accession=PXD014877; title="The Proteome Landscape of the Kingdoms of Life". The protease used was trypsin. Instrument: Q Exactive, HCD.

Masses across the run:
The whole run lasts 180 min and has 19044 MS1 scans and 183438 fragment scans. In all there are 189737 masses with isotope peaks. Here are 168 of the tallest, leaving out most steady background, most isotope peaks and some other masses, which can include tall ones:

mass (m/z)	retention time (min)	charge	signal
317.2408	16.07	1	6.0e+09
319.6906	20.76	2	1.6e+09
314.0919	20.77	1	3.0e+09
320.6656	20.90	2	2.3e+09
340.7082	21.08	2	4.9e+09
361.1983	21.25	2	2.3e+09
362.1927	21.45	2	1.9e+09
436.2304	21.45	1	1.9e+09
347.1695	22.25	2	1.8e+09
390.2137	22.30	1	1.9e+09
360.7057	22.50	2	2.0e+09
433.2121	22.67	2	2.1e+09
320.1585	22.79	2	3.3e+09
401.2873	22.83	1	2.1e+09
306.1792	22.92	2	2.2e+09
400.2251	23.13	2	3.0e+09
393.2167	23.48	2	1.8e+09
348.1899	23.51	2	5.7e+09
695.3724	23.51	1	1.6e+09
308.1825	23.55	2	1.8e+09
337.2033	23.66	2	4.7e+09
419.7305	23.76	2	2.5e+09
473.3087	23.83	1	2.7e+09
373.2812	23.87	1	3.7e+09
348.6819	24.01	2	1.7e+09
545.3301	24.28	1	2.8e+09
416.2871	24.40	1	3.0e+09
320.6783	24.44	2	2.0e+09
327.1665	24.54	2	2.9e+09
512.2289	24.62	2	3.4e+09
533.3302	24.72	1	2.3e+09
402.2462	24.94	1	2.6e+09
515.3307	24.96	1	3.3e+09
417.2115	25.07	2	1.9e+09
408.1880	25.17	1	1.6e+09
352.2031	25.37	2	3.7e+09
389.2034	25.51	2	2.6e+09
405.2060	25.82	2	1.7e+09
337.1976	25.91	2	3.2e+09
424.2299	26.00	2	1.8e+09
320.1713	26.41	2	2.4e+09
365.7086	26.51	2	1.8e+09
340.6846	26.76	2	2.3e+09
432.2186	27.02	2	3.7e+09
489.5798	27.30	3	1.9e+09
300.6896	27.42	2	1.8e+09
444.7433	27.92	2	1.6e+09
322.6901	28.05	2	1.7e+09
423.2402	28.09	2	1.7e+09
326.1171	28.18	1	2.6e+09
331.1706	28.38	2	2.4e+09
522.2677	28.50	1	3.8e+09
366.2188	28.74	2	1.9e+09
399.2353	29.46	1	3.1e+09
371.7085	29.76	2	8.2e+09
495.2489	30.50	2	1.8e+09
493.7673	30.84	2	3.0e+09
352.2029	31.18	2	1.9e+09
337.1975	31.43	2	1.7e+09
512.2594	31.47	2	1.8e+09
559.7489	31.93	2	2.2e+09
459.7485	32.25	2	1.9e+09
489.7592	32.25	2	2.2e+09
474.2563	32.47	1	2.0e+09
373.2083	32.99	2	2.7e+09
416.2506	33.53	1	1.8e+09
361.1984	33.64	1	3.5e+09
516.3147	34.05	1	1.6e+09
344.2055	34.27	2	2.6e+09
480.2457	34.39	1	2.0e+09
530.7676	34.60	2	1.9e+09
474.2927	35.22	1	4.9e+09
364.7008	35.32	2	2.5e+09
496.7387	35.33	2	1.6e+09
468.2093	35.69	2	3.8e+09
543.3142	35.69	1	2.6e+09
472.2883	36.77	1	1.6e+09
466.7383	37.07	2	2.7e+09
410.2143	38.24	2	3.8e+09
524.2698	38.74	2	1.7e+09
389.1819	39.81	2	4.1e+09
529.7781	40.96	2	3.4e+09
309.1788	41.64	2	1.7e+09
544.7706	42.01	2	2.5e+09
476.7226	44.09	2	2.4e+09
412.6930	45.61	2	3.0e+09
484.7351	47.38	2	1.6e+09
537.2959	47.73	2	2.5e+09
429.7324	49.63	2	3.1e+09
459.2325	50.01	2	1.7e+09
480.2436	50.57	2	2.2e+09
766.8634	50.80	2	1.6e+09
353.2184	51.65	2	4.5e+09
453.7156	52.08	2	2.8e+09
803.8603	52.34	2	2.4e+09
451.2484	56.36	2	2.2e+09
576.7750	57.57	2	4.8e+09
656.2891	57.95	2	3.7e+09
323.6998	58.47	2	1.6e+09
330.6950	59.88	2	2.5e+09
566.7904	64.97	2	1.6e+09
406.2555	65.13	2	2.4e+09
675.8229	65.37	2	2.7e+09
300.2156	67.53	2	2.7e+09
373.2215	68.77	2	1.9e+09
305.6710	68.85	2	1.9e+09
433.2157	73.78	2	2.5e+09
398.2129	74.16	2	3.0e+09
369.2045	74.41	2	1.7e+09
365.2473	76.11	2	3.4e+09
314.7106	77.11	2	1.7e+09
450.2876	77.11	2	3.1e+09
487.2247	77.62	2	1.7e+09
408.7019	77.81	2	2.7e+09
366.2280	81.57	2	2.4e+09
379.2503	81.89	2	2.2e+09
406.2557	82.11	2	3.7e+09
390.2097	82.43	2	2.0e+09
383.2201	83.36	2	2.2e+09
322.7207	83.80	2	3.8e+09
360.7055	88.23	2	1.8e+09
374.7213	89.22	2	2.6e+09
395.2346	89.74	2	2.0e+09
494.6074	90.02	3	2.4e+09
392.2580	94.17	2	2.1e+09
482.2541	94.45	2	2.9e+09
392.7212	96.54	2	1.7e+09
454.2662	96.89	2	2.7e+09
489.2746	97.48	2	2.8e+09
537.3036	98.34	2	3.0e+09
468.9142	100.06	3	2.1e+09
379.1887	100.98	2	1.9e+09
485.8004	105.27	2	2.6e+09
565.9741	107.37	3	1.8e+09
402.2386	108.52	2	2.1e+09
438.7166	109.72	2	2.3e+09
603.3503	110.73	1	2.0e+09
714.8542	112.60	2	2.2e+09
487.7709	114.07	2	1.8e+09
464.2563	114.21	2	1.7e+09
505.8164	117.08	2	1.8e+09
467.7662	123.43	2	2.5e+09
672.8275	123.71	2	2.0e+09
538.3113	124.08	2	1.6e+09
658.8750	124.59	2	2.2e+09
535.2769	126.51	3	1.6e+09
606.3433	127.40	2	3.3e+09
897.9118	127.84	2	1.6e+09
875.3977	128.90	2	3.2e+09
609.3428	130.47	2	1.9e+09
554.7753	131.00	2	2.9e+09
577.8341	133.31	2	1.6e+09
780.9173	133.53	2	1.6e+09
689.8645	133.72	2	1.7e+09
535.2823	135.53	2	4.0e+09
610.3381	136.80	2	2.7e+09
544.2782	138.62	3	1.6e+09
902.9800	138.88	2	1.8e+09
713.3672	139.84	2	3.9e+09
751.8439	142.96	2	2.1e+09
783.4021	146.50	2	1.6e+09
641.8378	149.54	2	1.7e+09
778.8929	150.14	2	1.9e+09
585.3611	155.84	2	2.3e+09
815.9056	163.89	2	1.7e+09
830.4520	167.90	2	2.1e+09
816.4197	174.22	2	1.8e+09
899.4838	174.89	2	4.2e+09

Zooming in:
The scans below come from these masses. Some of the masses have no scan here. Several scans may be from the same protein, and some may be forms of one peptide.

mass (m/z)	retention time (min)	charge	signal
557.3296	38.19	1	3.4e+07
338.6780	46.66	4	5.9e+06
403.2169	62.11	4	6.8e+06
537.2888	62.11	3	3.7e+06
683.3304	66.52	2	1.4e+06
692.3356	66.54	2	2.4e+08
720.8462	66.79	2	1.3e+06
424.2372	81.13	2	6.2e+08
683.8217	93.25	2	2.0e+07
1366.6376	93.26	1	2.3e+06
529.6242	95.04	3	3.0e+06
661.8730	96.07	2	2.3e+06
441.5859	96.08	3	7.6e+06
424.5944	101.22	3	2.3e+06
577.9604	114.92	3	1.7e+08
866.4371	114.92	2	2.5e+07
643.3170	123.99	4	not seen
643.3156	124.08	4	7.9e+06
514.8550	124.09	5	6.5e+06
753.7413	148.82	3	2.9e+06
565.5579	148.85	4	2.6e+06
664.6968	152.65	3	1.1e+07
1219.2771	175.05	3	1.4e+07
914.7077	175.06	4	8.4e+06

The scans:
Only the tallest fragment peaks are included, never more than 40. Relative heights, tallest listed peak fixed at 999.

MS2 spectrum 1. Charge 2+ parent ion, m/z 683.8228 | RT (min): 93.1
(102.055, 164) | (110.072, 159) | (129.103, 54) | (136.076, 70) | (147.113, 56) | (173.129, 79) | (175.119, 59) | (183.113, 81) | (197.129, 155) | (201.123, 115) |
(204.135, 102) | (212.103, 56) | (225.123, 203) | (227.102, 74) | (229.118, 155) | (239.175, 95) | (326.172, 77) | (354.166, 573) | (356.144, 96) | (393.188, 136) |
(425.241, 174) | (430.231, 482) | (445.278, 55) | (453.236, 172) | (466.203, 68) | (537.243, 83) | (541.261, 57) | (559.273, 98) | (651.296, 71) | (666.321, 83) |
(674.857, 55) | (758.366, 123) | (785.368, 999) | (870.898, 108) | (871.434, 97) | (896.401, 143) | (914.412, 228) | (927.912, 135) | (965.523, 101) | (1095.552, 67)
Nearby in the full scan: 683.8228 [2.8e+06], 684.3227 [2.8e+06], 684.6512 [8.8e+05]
Fragment assignments: y1 +K at 147.113; y2 +G at 204.135; y4 +PE at 430.231; y5 +E at 559.273; y7 +PE at 785.368; y7^2+ at 393.188; y8 +E at 914.412; b2 +[Gln->pyro-Glu]-QL at 225.123; b3 +E at 354.166; b4 +V at 453.236; y1-H2O at 129.103; y5-H2O at 541.261; y8-H2O at 896.401; a2 at 197.129; a3 at 326.172; a4 at 425.241; EV-CO internal at 201.123; EP internal at 227.102; EV internal at 229.118; EPE internal at 356.144; imm E at 102.055
First choice: [Gln->pyro-Glu]-QLEVEPEEPEGK, 99%
Protein: Lon protease homolog, mitochondrial (LONP1, A0A1D5NYJ2)

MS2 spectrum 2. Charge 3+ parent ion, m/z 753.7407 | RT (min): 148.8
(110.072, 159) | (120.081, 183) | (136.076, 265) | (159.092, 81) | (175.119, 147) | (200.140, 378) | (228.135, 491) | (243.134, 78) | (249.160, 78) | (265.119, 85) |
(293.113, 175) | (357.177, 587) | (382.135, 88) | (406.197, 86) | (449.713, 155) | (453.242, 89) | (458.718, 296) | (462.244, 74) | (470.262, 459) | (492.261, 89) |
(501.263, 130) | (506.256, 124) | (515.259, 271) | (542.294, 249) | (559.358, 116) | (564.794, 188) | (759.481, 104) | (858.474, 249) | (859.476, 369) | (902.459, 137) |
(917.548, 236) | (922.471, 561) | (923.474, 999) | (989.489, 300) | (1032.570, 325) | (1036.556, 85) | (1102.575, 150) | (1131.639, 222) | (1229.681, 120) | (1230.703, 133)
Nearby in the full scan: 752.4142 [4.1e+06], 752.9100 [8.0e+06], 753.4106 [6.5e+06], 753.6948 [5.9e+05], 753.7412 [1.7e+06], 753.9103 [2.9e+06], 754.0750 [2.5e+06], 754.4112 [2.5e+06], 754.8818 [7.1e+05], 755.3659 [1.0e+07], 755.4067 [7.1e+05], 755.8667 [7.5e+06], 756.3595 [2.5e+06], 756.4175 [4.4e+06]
Fragment assignments: y1 +R at 175.119; y5 at 559.358; y9 at 917.548; y10 +D at 1032.570; y11 +V at 1131.639; y12 +V at 1230.703; b3 +EDH at 382.135; b8^2+ at 458.718; b9^2+ +L at 515.259; b10^2+ +V at 564.794; b8-H2O^2+ at 449.713; b9-H2O^2+ at 506.256; imm H at 110.072
First choice: EDHVIQHGLVVDGTSLSLALR, 90%
Protein: Phospholipid-transporting ATPase (ATP11B, A0A8V0Z3L4)

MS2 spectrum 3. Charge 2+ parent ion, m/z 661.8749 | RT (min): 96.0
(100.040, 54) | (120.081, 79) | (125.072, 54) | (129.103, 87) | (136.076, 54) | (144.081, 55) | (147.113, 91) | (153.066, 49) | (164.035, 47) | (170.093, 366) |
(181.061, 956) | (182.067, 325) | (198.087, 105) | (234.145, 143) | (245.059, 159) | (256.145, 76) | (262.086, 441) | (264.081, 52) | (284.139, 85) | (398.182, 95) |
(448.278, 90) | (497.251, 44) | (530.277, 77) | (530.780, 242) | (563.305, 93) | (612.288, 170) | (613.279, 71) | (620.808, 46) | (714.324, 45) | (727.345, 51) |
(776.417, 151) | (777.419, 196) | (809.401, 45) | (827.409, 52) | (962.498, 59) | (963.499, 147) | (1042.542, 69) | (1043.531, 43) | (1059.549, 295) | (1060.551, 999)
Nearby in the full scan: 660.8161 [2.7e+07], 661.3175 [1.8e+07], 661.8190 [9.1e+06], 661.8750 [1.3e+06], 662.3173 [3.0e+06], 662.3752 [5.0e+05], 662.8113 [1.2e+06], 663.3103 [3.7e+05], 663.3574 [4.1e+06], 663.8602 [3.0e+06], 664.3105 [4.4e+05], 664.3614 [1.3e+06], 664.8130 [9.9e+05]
Fragment assignments: y1 +K at 147.113; y1-H2O at 129.103
First choice: LGITHVLNAAEGK, 60%; or PPRPPQPPPPGGK isolated at M+1, 5%; or other, 35%
Protein: Dual specificity protein phosphatase (DUSP3, A0A1D5PI23), if the peptide is right
Looks chimeric with: NM[Oxidation]PWNVDTLSK, 2+, precursor 660.82. Ions: y2 at 234.145; b2 at 262.086; y4 at 448.278; y5 at 563.305; y7 at 776.417; y8 at 962.498; y9 at 1059.549

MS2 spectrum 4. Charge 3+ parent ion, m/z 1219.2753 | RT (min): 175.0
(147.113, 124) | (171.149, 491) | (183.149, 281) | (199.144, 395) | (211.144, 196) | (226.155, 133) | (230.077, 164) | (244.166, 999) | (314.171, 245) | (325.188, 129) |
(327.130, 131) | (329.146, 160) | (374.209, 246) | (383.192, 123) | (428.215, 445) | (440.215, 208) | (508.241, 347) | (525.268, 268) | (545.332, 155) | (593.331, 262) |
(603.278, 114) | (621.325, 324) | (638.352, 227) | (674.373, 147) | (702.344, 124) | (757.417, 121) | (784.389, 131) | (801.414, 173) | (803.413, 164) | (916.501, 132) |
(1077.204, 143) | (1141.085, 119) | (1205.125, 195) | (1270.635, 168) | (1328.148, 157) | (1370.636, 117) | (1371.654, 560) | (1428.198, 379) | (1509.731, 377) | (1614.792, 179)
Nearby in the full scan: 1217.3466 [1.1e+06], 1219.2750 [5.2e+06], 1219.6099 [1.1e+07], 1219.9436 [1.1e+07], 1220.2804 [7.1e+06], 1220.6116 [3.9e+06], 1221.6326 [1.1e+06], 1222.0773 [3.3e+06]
Fragment assignments: y1 +K at 147.113; y2 +P at 244.166; y5 +TSI at 545.332; y6 +E at 674.373; y7 +E at 803.413; y8 +L at 916.501; y21^2+ at 1141.085; y24^2+ +MGA at 1270.635; y25^2+ +D at 1328.148; y26^2+ +S at 1371.654; y27^2+ +L at 1428.198; y28^2+ +Y at 1509.731; y30^2+ +PI at 1614.792; b2 +VV at 199.144; b3 +D at 314.171; b4 +N at 428.215; b5 +P at 525.268; b6 +I at 638.352; b7 +Y at 801.414; y2-H2O at 226.155; b5-NH3 at 508.241; b6-NH3 at 621.325; b7-NH3 at 784.389; a2 at 171.149; PI-CO internal at 183.149; PI internal at 211.144; DN internal at 230.077; NPI internal at 325.188; DNP internal at 327.130; VDN internal at 329.146; PIY internal at 374.209; DNPI internal at 440.215
First choice: VVDNPIYLSDMGAALTGAESHELQDILEETSIPK, 99%
Protein: Lon protease homolog, mitochondrial (LONP1, A0A1D5NYJ2)

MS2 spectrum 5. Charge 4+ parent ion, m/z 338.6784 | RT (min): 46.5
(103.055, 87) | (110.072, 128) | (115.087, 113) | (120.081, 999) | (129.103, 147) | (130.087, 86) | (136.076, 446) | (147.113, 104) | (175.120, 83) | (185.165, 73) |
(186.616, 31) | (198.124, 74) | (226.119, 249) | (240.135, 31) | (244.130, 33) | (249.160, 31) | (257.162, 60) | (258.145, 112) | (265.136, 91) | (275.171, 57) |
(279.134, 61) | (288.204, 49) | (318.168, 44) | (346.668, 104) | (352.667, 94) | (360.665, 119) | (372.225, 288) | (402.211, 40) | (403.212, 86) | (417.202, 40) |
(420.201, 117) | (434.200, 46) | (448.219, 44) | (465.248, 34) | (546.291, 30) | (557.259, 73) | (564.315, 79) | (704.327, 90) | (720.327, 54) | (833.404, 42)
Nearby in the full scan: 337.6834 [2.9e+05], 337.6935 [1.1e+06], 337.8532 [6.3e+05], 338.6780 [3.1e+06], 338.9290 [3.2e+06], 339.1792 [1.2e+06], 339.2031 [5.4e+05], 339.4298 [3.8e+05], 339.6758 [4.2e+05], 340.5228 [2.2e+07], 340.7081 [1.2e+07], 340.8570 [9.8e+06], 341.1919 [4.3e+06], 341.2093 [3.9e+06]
Fragment assignments: y1 +K at 147.113; y2 +Q at 275.171; y3 +P at 372.225; y3^2+ at 186.616; y10^3+ at 402.211; b6 at 704.327; b6^2+ at 352.667; b7^2+ +Y at 434.200; y1-H2O at 129.103; y1-NH3 at 130.087; y2-H2O at 257.162; y2-NH3 at 258.145; PQ-CO internal at 198.124; PQ internal at 226.119; PQHG internal at 420.201; PQHGH internal at 557.259; PQHGHY internal at 720.327; imm H at 110.072; imm F at 120.081; imm Y at 136.076
First choice: FPQHGHYIPQK, 95%
Protein: Phospholipid-transporting ATPase (ATP11B, A0A8V0Z3L4)

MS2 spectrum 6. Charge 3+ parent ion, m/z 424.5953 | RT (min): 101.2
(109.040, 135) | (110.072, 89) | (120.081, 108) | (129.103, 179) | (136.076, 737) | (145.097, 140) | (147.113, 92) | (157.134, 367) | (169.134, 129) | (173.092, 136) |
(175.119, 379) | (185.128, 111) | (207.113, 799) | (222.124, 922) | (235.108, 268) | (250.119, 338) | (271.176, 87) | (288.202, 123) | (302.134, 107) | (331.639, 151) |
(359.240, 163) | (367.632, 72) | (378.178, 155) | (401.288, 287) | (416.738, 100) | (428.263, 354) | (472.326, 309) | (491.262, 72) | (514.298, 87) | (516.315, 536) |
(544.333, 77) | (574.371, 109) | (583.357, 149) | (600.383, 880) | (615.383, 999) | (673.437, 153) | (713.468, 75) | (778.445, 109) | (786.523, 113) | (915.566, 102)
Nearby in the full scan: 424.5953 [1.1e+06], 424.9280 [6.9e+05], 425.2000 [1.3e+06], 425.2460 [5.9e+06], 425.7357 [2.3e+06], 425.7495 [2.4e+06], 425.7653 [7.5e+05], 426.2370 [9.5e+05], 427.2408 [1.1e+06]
Fragment assignments: y1 +R at 175.119; y2 +I at 288.202; y4 +K[Carbamidomethyl]T at 574.371; y5 +V at 673.437; y6 +I at 786.523; y7 +E at 915.566; y9^2+ +TA at 544.333; b2 +AL at 185.128; y2-NH3 at 271.176; a2 at 157.134
First choice: ALTAEIVK[Carbamidomethyl]TIR, 70%; or other, 30%
Protein: Lon protease homolog, mitochondrial (LONP1, A0A1D5NYJ2), if the peptide is right

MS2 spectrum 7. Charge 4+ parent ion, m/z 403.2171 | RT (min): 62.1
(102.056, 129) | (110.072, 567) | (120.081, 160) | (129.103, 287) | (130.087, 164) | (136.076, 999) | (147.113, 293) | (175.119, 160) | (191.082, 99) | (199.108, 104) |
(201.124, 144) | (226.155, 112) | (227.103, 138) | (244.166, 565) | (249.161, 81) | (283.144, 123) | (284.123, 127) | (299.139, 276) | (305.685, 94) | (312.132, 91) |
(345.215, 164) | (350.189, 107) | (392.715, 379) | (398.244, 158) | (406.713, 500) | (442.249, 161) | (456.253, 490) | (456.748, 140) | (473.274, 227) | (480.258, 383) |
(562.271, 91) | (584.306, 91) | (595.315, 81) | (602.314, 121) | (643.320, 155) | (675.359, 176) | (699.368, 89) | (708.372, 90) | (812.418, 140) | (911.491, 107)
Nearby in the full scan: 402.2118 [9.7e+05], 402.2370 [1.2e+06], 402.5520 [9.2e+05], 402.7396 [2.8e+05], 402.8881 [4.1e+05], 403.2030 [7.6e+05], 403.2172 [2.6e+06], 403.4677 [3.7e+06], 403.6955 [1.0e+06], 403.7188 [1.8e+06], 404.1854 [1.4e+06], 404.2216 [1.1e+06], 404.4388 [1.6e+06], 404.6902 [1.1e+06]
Fragment assignments: y1 +K at 147.113; y2 +P at 244.166; y3 +T at 345.215; y5 +GA at 473.274; y6 +E at 602.314; y7 +P at 699.368; y7^2+ at 350.189; b3 +SSH at 312.132; b5 +IH at 562.271; b6 +L at 675.359; b7 +H at 812.418; b7^2+ at 406.713; b8 +V at 911.491; b8^2+ at 456.253; y1-H2O at 129.103; y1-NH3 at 130.087; y2-H2O at 226.155; y4-H2O at 398.244; y6-H2O at 584.306; TP internal at 199.108; PE internal at 227.103; PEG internal at 284.123; imm E at 102.056; imm H at 110.072
First choice: SSHIHLHVPEGATPK, 99%
Protein: Lon protease homolog, mitochondrial (LONP1, A0A1D5NYJ2)

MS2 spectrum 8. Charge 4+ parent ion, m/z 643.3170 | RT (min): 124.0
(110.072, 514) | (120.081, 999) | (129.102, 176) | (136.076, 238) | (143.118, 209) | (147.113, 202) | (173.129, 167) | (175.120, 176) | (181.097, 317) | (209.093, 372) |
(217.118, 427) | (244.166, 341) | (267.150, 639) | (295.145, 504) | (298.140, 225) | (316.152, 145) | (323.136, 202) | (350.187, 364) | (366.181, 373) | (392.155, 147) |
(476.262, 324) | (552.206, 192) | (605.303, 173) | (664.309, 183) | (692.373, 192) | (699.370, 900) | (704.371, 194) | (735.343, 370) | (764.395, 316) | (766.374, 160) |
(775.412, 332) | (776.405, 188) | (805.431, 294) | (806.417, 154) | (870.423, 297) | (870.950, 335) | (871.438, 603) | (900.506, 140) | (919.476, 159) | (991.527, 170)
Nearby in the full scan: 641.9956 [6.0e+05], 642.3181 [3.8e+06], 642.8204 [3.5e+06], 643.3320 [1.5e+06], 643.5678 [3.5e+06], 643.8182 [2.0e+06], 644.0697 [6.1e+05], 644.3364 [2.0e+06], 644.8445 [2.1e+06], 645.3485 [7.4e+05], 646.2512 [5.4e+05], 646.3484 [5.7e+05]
Relative to scan 7, this peptide measures about 960.40 Da heavier. Shared peaks include that scan's y1, y2, y7 and y7^2+.
Fragment assignments: y1 +K at 147.113; y2 +P at 244.166; y7 at 699.370; y7^2+ at 350.187; y15^2+ at 805.431; y16^2+ +M at 870.950; y1-H2O at 129.102; b2-H2O at 209.093; b3-H2O at 323.136; b5-H2O at 552.206; imm H at 110.072; imm F at 120.081
First choice: EPNNDFLMSSHIHLHVPEGATPK, 60%; or other, 40%
Protein: Lon protease homolog, mitochondrial (LONP1, A0A1D5NYJ2), if the peptide is right

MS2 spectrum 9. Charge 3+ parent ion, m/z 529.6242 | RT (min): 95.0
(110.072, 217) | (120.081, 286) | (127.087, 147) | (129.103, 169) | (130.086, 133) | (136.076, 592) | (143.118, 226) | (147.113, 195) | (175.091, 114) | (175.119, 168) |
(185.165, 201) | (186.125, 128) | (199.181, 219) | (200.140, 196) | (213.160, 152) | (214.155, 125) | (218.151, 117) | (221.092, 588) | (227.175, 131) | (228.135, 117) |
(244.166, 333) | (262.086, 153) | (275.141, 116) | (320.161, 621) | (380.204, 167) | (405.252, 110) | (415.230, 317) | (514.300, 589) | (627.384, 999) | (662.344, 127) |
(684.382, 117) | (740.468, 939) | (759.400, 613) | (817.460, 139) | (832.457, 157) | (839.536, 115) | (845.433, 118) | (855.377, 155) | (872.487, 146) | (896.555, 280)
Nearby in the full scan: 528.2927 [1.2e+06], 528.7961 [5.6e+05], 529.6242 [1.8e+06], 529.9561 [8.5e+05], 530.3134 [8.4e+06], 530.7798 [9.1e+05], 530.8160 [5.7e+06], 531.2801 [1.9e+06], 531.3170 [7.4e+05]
Fragment assignments: y1 +K at 147.113; y5 at 662.344; y6 +P at 759.400; y6^2+ at 380.204; y7 +L at 872.487; b3 +AGV at 228.135; y1-H2O at 129.103; y1-NH3 at 130.086; a3 at 200.140
First choice: AGVTC[Carbamidomethyl]IILPSENK[Carbamidomethyl]K, 35%; or other, 65%
Protein: Lon protease homolog, mitochondrial (LONP1, A0A1D5NYJ2), if the peptide is right

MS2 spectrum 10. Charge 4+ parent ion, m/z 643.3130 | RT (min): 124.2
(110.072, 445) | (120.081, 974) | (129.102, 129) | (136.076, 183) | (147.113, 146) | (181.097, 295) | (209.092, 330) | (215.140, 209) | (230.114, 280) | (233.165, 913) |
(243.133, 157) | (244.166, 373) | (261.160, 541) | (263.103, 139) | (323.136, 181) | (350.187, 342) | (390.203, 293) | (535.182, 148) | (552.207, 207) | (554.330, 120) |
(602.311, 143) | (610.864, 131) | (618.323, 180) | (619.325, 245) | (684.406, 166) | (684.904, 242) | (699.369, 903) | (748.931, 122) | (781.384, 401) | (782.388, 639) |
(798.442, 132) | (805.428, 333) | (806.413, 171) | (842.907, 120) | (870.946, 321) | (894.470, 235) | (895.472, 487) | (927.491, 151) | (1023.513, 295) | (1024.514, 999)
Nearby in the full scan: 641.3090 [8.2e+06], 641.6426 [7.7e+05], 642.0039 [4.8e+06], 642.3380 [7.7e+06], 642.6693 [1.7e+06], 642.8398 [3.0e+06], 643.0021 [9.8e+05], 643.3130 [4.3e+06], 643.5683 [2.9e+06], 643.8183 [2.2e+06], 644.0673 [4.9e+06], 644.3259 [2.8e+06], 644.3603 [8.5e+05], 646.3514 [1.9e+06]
Compared with scan 7, the neutral mass is about 960.38 Da heavier. The peaks in common include scan 7's y1, y2, y6, y7 and y7^2+.
Fragment assignments: y1 +K at 147.113; y2 +P at 244.166; y6 at 602.311; y7 +P at 699.369; y7^2+ at 350.187; y8 +V at 798.442; y15^2+ at 805.428; y16^2+ +M at 870.946; y17^2+ +L at 927.491; y1-H2O at 129.102; b2-H2O at 209.092; b3-H2O at 323.136; b5-H2O at 552.207; GAT internal at 230.114; imm H at 110.072; imm F at 120.081
First choice: EPNNDFLMSSHIHLHVPEGATPK, 90%
Protein: Lon protease homolog, mitochondrial (LONP1, A0A1D5NYJ2)

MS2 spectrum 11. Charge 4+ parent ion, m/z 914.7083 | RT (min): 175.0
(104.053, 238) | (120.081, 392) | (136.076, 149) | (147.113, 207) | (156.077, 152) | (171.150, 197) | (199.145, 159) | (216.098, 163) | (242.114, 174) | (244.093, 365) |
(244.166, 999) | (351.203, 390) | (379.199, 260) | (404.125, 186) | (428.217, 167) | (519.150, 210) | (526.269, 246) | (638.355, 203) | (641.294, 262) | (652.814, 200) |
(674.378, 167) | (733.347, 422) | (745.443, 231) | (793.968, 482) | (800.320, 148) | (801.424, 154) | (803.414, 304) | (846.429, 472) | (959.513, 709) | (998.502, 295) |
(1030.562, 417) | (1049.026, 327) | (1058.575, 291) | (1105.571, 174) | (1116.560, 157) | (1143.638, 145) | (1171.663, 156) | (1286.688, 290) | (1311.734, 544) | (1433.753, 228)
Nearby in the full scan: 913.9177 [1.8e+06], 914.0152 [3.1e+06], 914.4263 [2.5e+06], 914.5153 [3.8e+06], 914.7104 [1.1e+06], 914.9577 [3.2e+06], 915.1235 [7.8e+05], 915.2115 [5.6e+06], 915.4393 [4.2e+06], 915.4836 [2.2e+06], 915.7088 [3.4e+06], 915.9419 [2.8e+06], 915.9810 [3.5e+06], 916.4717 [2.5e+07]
The same neutral mass as scan 4, in a different charge state and at about the same time. The peaks in common include that scan's b2, b4, b6, b7, y1, y2, y6 and y7.
Fragment assignments: y1 +K at 147.113; y2 +P at 244.166; y6 at 674.378; y7 +E at 803.414; y18^2+ at 998.502; y19^2+ +T at 1049.026; y20^2+ +L at 1105.571; b2 +VV at 199.145; b4 +DN at 428.217; b6 +PI at 638.355; b7 +Y at 801.424; b10 +LSD at 1116.560; a2 at 171.150; imm M at 104.053; imm Y at 136.076
First choice: VVDNPIYLSDMGAALTGAESHELQDILEETSIPK, 90%
Protein: Lon protease homolog, mitochondrial (LONP1, A0A1D5NYJ2)
Looks chimeric with: EPGLFDLVIINDDLEK, 2+, precursor 915.48. Ions: y7 at 846.429; y8 at 959.513; y9 at 1058.575; y10 at 1171.663; y11 at 1286.688; y12 at 1433.753

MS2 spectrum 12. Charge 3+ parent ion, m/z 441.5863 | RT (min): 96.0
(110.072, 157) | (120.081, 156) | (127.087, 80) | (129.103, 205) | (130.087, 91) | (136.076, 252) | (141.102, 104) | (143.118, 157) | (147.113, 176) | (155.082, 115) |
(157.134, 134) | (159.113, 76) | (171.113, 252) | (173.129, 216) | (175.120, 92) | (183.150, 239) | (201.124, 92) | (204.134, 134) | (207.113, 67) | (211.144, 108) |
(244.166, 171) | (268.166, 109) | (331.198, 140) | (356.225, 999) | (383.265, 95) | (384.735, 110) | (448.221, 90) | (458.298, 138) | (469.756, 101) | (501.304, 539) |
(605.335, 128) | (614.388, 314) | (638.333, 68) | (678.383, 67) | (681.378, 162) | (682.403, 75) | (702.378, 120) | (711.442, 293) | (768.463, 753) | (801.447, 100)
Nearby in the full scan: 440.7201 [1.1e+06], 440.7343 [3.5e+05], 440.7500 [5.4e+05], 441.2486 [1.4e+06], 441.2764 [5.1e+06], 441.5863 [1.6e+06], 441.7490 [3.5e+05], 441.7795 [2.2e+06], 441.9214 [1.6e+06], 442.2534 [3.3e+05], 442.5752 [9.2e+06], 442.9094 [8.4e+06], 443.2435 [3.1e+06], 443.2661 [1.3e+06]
Fragment assignments: y1 +K at 147.113; y2 +G at 204.134; y7 at 702.378; y8 +V at 801.447; y9^2+ +H at 469.756; y12^2+ +GIT at 605.335; b2 +LG at 171.113; y1-H2O at 129.103; y1-NH3 at 130.087; a2 at 143.118; imm H at 110.072
First choice: LGITHVLNAAEGK, 99%
Protein: Dual specificity protein phosphatase (DUSP3, A0A1D5PI23)

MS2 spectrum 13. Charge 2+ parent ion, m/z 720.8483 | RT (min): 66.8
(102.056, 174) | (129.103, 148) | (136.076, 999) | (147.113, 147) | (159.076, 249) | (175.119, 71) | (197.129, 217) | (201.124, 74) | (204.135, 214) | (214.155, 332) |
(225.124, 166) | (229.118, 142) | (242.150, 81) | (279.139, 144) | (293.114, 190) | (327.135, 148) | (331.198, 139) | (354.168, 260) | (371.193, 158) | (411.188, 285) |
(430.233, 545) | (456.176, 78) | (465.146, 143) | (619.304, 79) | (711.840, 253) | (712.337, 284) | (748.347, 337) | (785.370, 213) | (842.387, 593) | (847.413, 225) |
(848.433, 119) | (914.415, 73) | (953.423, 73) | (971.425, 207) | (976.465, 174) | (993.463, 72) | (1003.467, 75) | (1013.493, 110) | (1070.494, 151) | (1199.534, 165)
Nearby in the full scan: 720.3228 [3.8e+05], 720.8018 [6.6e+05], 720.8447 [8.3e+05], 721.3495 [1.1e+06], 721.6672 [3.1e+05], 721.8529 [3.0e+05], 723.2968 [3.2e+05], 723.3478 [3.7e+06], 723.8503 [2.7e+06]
Fragment assignments: y1 +K at 147.113; y2 +G at 204.135; y4 +PE at 430.233; y7 +PEE[Carbamidomethyl] at 842.387; y8 +E at 971.425; y9 +V at 1070.494; y10 +E at 1199.534; b2 +QL at 242.150; b3 +E at 371.193; y1-H2O at 129.103; y8-H2O at 953.423; b2-NH3 at 225.124; b3-NH3 at 354.168; b8-H2O at 993.463; a2 at 214.155; precursor-H2O^2+ at 711.840; precursor-NH3^2+ at 712.337; EV-CO internal at 201.124; EV internal at 229.118; imm E at 102.056
First choice: QLEVEPEE[Carbamidomethyl]PEGK, 35%; or QLEVEPE[Carbamidomethyl]EPEGK, 35%; or other, 30%
Protein: Lon protease homolog, mitochondrial (LONP1, A0A1D5NYJ2), if the peptide is right

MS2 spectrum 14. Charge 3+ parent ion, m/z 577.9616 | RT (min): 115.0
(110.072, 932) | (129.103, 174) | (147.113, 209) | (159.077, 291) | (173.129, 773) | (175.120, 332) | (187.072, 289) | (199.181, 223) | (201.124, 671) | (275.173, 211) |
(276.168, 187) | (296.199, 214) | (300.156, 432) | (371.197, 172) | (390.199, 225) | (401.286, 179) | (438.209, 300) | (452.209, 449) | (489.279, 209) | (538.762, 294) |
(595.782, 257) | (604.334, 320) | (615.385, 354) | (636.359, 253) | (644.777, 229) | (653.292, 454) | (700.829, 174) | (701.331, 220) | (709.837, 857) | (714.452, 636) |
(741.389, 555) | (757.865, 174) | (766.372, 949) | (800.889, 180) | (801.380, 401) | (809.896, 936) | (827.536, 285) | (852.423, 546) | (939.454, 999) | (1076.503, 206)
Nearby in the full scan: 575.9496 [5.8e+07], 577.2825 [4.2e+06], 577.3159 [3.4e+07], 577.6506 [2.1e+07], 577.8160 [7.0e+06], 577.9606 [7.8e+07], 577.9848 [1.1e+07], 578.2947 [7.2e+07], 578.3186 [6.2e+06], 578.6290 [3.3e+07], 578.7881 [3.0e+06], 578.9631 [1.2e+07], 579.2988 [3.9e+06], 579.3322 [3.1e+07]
Fragment assignments: y1 +R at 175.120; y2 +T at 276.168; y4 +NV at 489.279; y7 +SEF at 852.423; y8 +S at 939.454; y9^2+ +H at 538.762; y10^2+ +N at 595.782; y11^2+ +D at 653.292; y12^2+ +L at 709.837; y14^2+ +SL at 809.896; b2 +LS at 201.124; y11-NH3^2+ at 644.777; y12-H2O^2+ at 700.829; y12-NH3^2+ at 701.331; y13-NH3^2+ at 757.865; y14-H2O^2+ at 800.889; y14-NH3^2+ at 801.380; b3-H2O at 296.199; a2 at 173.129; imm H at 110.072
First choice: LSLLDNHSSEFNVTR, 99%
Protein: Lon protease homolog, mitochondrial (LONP1, A0A1D5NYJ2)
Looks chimeric with: SAVDHAGGAHIVVDLIR, 3+, precursor 577.31. Ions: b2 at 159.077; y3 at 401.286; y5 at 615.385; y6 at 714.452; y7 at 827.536

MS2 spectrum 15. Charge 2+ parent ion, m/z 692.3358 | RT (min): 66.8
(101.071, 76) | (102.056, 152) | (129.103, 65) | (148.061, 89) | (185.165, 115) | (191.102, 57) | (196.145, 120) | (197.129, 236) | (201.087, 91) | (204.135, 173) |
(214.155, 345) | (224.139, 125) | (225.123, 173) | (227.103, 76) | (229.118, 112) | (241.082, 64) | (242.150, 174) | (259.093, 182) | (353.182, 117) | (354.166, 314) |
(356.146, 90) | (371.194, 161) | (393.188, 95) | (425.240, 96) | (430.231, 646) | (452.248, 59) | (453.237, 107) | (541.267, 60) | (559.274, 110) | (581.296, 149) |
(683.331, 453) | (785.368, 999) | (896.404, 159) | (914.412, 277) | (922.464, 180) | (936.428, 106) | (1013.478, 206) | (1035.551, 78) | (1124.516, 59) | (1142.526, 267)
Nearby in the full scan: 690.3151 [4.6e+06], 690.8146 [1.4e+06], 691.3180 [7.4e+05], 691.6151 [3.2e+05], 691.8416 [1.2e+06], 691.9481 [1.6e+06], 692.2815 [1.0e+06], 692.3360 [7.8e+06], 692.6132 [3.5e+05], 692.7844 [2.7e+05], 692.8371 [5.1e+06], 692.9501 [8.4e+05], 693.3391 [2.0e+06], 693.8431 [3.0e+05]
Compared with scan 1, the neutral mass is about 17.03 Da heavier. Shared peaks include scan 1's y2, y4, y5, y7, y7^2+ and y8. Shifted by that mass: that scan's b2 to 242.150, b3 to 371.194.
Fragment assignments: y2 +GK at 204.135; y4 +PE at 430.231; y5 +E at 559.274; y7 +PE at 785.368; y7^2+ at 393.188; y8 +E at 914.412; y9 +V at 1013.478; y10 +E at 1142.526; b2 +QL at 242.150; b3 +E at 371.194; y1-H2O at 129.103; y5-H2O at 541.267; y8-H2O at 896.404; y10-H2O at 1124.516; b2-H2O at 224.139; b2-NH3 at 225.123; b3-H2O at 353.182; b3-NH3 at 354.166; b4-H2O at 452.248; b4-NH3 at 453.237; b5-H2O at 581.296; b8-H2O at 936.428; a1 at 101.071; a2 at 214.155; precursor-H2O^2+ at 683.331; EP internal at 227.103; EV internal at 229.118; EE-H2O internal at 241.082; EE internal at 259.093; EPE internal at 356.146; imm E at 102.056
First choice: QLEVEPEEPEGK, 99%
Protein: Lon protease homolog, mitochondrial (LONP1, A0A1D5NYJ2)

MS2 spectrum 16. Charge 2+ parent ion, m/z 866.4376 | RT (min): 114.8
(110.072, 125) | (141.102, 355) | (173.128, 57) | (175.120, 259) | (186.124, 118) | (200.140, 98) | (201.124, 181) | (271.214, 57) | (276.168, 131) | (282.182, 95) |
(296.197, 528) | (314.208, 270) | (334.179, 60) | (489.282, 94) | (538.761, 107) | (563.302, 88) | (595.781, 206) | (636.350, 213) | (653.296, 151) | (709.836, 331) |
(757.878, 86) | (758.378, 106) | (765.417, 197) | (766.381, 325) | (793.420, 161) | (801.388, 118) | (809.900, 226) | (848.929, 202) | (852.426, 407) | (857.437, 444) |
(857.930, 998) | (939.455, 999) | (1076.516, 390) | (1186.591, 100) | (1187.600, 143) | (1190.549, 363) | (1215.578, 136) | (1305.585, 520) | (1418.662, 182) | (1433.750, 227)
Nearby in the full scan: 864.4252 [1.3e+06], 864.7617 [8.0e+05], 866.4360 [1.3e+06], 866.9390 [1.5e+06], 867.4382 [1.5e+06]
Same neutral mass as scan 14, at another charge and at about the same time. The peaks in common include scan 14's y4, y7, y8, y9^2+, y10^2+, y11^2+, y12^2+ and y14^2+.
Fragment assignments: y1 +R at 175.120; y2 +T at 276.168; y4 +NV at 489.282; y5 +F at 636.350; y7 +SE at 852.426; y8 +S at 939.455; y9 +H at 1076.516; y9^2+ at 538.761; y10 +N at 1190.549; y10^2+ at 595.781; y11 +D at 1305.585; y11^2+ at 653.296; y12 +L at 1418.662; y12^2+ at 709.836; y13^2+ +L at 766.381; y14^2+ +S at 809.900; b2 +LS at 201.124; b3 +L at 314.208; b7 at 793.420; y13-NH3^2+ at 757.878; y14-NH3^2+ at 801.388; b3-H2O at 296.197; a2 at 173.128; precursor-H2O^2+ at 857.437; precursor-NH3^2+ at 857.930; imm H at 110.072; y13-NH3^2+ isotope at 758.378
First choice: LSLLDNHSSEFNVTR, 99%
Protein: Lon protease homolog, mitochondrial (LONP1, A0A1D5NYJ2)

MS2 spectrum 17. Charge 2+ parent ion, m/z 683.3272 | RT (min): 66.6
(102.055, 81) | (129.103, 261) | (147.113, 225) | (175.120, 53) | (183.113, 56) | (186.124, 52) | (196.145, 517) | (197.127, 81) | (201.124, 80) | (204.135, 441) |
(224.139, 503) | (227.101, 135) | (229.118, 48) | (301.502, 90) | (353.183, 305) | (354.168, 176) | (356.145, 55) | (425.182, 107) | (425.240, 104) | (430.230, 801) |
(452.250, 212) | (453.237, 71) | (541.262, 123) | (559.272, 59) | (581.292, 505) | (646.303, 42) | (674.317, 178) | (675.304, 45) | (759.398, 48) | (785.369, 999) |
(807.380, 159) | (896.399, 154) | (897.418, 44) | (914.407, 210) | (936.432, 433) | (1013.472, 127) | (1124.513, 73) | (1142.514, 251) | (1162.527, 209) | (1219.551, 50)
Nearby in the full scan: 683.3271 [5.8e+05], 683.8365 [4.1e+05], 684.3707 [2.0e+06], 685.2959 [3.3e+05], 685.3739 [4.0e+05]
Fragment assignments: y1 +K at 147.113; y2 +G at 204.135; y4 +PE at 430.230; y5 +E at 559.272; y7 +PE at 785.369; y8 +E at 914.407; y9 +V at 1013.472; y10 +E[Dehydrated] at 1124.513; b3 +QLE[Dehydrated] at 353.183; b4 +V at 452.250; b5 +E at 581.292; b7 +PE at 807.380; b8 +E at 936.432; b10 +PE at 1162.527; b11 +G at 1219.551; y1-H2O at 129.103; y2-H2O at 186.124; y5-H2O at 541.262; y8-H2O at 896.399; b2-H2O at 224.139; precursor-H2O^2+ at 674.317; VE-CO internal at 201.124; EP internal at 227.101; VE internal at 229.118; EPE internal at 356.145; LE[Dehydrated]VE internal at 453.237; imm E at 102.055
First choice: QLE[Dehydrated]VEPEEPEGK, 35%; or other, 65%
Protein: Lon protease homolog, mitochondrial (LONP1, A0A1D5NYJ2), if the peptide is right

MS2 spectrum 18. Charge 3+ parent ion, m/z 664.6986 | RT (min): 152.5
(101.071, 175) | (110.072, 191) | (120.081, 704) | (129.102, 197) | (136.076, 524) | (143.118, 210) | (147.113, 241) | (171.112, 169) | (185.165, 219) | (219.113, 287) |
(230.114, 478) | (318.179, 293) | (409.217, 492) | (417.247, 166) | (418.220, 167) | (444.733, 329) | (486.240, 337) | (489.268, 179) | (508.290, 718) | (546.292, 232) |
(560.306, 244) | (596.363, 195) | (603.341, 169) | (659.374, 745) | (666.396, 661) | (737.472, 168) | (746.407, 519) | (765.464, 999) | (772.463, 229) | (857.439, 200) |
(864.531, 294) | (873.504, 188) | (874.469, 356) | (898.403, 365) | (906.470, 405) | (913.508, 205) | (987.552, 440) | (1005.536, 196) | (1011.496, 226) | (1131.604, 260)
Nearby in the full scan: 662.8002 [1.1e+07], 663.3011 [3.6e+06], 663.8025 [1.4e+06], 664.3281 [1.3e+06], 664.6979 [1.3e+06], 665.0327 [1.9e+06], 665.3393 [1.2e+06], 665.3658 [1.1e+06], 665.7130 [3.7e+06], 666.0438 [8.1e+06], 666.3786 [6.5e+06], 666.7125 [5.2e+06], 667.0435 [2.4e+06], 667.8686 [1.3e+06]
Fragment assignments: y1 +K at 147.113; y4 +NLD at 489.268; y5 +A at 560.306; y6 +V at 659.374; y7 +S at 746.407; y8 +Q at 874.469; y9 +L at 987.552; b4 at 409.217; b5 +V at 508.290; b8^2+ +PET at 418.220; b9 +A at 906.470; b10 +V at 1005.536; y1-H2O at 129.102; y8-NH3 at 857.439; b9-H2O^2+ at 444.733; VA-CO internal at 143.118; VA internal at 171.112; imm Q at 101.071; imm H at 110.072
First choice: THVAVPETAVLQSVANLDK, 99%
Protein: Phospholipid-transporting ATPase (ATP11B, A0A8V0Z3L4)

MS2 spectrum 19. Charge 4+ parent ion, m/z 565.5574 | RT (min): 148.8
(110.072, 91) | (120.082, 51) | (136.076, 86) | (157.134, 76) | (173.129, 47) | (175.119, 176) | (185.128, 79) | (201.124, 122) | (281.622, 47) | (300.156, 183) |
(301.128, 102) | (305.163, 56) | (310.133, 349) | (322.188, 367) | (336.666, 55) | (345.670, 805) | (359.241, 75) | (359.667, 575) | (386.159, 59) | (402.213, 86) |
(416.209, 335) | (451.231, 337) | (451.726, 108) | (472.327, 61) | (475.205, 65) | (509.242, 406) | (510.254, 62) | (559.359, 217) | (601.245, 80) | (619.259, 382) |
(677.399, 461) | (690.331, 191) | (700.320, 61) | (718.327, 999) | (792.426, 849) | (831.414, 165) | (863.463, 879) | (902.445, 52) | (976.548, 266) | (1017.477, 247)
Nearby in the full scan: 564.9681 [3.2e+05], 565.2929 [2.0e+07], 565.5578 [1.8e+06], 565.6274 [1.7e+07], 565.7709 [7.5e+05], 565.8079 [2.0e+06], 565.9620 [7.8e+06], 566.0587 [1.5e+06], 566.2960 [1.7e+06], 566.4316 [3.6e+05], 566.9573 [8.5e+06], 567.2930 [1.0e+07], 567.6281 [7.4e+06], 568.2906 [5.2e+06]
Fragment assignments: y1 +R at 175.119; y3 +AL at 359.241; y4 +L at 472.327; y5 +S at 559.359; imm H at 110.072
First choice: EDHVIQHGLVVDGTSLSLALR, 60%; or other, 40%
Protein: Phospholipid-transporting ATPase (ATP11B, A0A8V0Z3L4), if the peptide is right
Looks chimeric with: HEHASGVLADIIEFR, 3+, precursor 565.29. Ions: y2 at 322.188; y3 at 451.231; b4 at 475.205; b6 at 619.259; y5 at 677.399; b7 at 718.327; y6 at 792.426; b8 at 831.414; y7 at 863.463; b9 at 902.445; y8 at 976.548; b10 at 1017.477

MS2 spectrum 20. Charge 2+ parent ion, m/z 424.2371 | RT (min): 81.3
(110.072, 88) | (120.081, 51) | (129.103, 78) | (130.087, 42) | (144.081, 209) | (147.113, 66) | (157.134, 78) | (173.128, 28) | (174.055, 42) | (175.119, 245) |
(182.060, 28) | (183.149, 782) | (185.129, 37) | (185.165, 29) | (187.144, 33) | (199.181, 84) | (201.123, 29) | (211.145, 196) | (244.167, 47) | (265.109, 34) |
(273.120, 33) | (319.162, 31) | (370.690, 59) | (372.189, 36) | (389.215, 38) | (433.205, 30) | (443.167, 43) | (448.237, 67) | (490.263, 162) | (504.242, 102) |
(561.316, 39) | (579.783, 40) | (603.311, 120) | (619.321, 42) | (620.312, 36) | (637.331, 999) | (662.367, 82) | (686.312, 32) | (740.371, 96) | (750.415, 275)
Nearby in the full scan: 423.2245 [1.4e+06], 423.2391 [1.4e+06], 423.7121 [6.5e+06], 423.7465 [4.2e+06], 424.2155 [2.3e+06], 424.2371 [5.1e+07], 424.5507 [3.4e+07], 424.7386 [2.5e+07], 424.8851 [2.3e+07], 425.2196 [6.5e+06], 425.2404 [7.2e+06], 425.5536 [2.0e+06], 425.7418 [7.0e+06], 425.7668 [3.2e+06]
Fragment assignments: y1 +R at 175.119; y3 +VD at 389.215; y4 +T at 490.263; y5 +F at 637.331; y6 +I at 750.415; b2 +PI at 211.145; y2-NH3 at 273.120; y3-NH3 at 372.189; y5-H2O at 619.321; a2 at 183.149; TV-CO internal at 173.128; TV internal at 201.123; imm F at 120.081
First choice: PIFTVDR, 45%; or PLFTVDR, 45%
Protein: Lon protease homolog, mitochondrial (LONP1, A0A1D5NYJ2)

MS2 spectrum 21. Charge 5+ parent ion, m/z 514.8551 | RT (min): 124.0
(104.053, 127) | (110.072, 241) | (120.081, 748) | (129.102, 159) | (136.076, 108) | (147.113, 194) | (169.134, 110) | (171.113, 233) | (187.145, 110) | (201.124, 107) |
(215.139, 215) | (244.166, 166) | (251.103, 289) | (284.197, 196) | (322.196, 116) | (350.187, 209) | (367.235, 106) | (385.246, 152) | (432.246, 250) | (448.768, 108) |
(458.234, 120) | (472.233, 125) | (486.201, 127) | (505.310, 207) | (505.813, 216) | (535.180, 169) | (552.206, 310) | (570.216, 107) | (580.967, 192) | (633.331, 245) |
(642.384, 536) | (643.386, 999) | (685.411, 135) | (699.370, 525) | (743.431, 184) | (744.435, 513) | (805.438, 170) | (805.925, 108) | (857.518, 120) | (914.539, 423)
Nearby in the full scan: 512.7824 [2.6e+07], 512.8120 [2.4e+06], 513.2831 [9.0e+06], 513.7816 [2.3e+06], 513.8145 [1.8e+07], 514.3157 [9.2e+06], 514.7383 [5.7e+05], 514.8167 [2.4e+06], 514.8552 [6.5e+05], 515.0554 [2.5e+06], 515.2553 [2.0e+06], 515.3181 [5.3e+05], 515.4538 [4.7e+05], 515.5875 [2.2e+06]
The same neutral mass as scan 10, in a different charge state and at about the same time. The peaks in common include that scan's y1, y2, y7 and y7^2+.
Fragment assignments: y1 +K at 147.113; y2 +P at 244.166; y7 at 699.370; y7^2+ at 350.187; y16^3+ at 580.967; b5 at 570.216; y1-H2O at 129.102; b5-H2O at 552.206; imm M at 104.053; imm H at 110.072; imm F at 120.081
First choice: EPNNDFLMSSHIHLHVPEGATPK, 90%
Protein: Lon protease homolog, mitochondrial (LONP1, A0A1D5NYJ2)

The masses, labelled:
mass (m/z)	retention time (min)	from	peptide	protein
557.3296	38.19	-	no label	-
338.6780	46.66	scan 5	FPQHGHYIPQK	ATP11B
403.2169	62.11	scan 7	SSHIHLHVPEGATPK	LONP1
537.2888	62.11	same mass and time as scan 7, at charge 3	SSHIHLHVPEGATPK	LONP1
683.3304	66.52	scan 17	QLE[Dehydrated]VEPEEPEGK (only a guess)	LONP1, if the peptide is right
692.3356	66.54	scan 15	QLEVEPEEPEGK	LONP1
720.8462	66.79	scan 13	QLEVEPEE[Carbamidomethyl]PEGK (only a guess)	LONP1, if the peptide is right
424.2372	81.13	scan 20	PIFTVDR (I or L uncertain)	LONP1
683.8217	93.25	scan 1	[Gln->pyro-Glu]-QLEVEPEEPEGK	LONP1
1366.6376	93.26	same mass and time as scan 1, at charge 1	[Gln->pyro-Glu]-QLEVEPEEPEGK	LONP1
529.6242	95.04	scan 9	AGVTC[Carbamidomethyl]IILPSENK[Carbamidomethyl]K (only a guess)	LONP1, if the peptide is right
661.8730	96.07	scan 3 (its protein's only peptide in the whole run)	LGITHVLNAAEGK (uncertain)	DUSP3, if the peptide is right (rests on one peptide)
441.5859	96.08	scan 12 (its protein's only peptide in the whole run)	LGITHVLNAAEGK	DUSP3 (rests on one peptide)
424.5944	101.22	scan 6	ALTAEIVK[Carbamidomethyl]TIR (uncertain)	LONP1, if the peptide is right
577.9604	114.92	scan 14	LSLLDNHSSEFNVTR	LONP1
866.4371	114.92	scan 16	LSLLDNHSSEFNVTR	LONP1
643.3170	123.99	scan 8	EPNNDFLMSSHIHLHVPEGATPK (uncertain)	LONP1, if the peptide is right
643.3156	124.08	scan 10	EPNNDFLMSSHIHLHVPEGATPK	LONP1
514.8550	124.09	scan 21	EPNNDFLMSSHIHLHVPEGATPK	LONP1
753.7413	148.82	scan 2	EDHVIQHGLVVDGTSLSLALR	ATP11B
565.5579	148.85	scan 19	EDHVIQHGLVVDGTSLSLALR (uncertain)	ATP11B, if the peptide is right
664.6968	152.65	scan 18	THVAVPETAVLQSVANLDK	ATP11B
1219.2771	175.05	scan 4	VVDNPIYLSDMGAALTGAESHELQDILEETSIPK	LONP1
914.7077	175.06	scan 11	VVDNPIYLSDMGAALTGAESHELQDILEETSIPK	LONP1

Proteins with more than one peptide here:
- Scans 1, 4, 7, 10, 11, 14, 15, 16, 20 and 21: 6 peptides of Lon protease homolog, mitochondrial (LONP1, A0A1D5NYJ2). These scans cover residues 200-211, 304-337, 425-439, 729-735 and 806-828 of its 932 residues. Scans 6, 8, 9, 13 and 17 may belong here too.
- Scans 2, 5 and 18: 3 peptides of Phospholipid-transporting ATPase (ATP11B, A0A8V0Z3L4). These scans cover residues 43-53, 200-218 and 740-760 of its 1163 residues. Scan 19 may belong here too.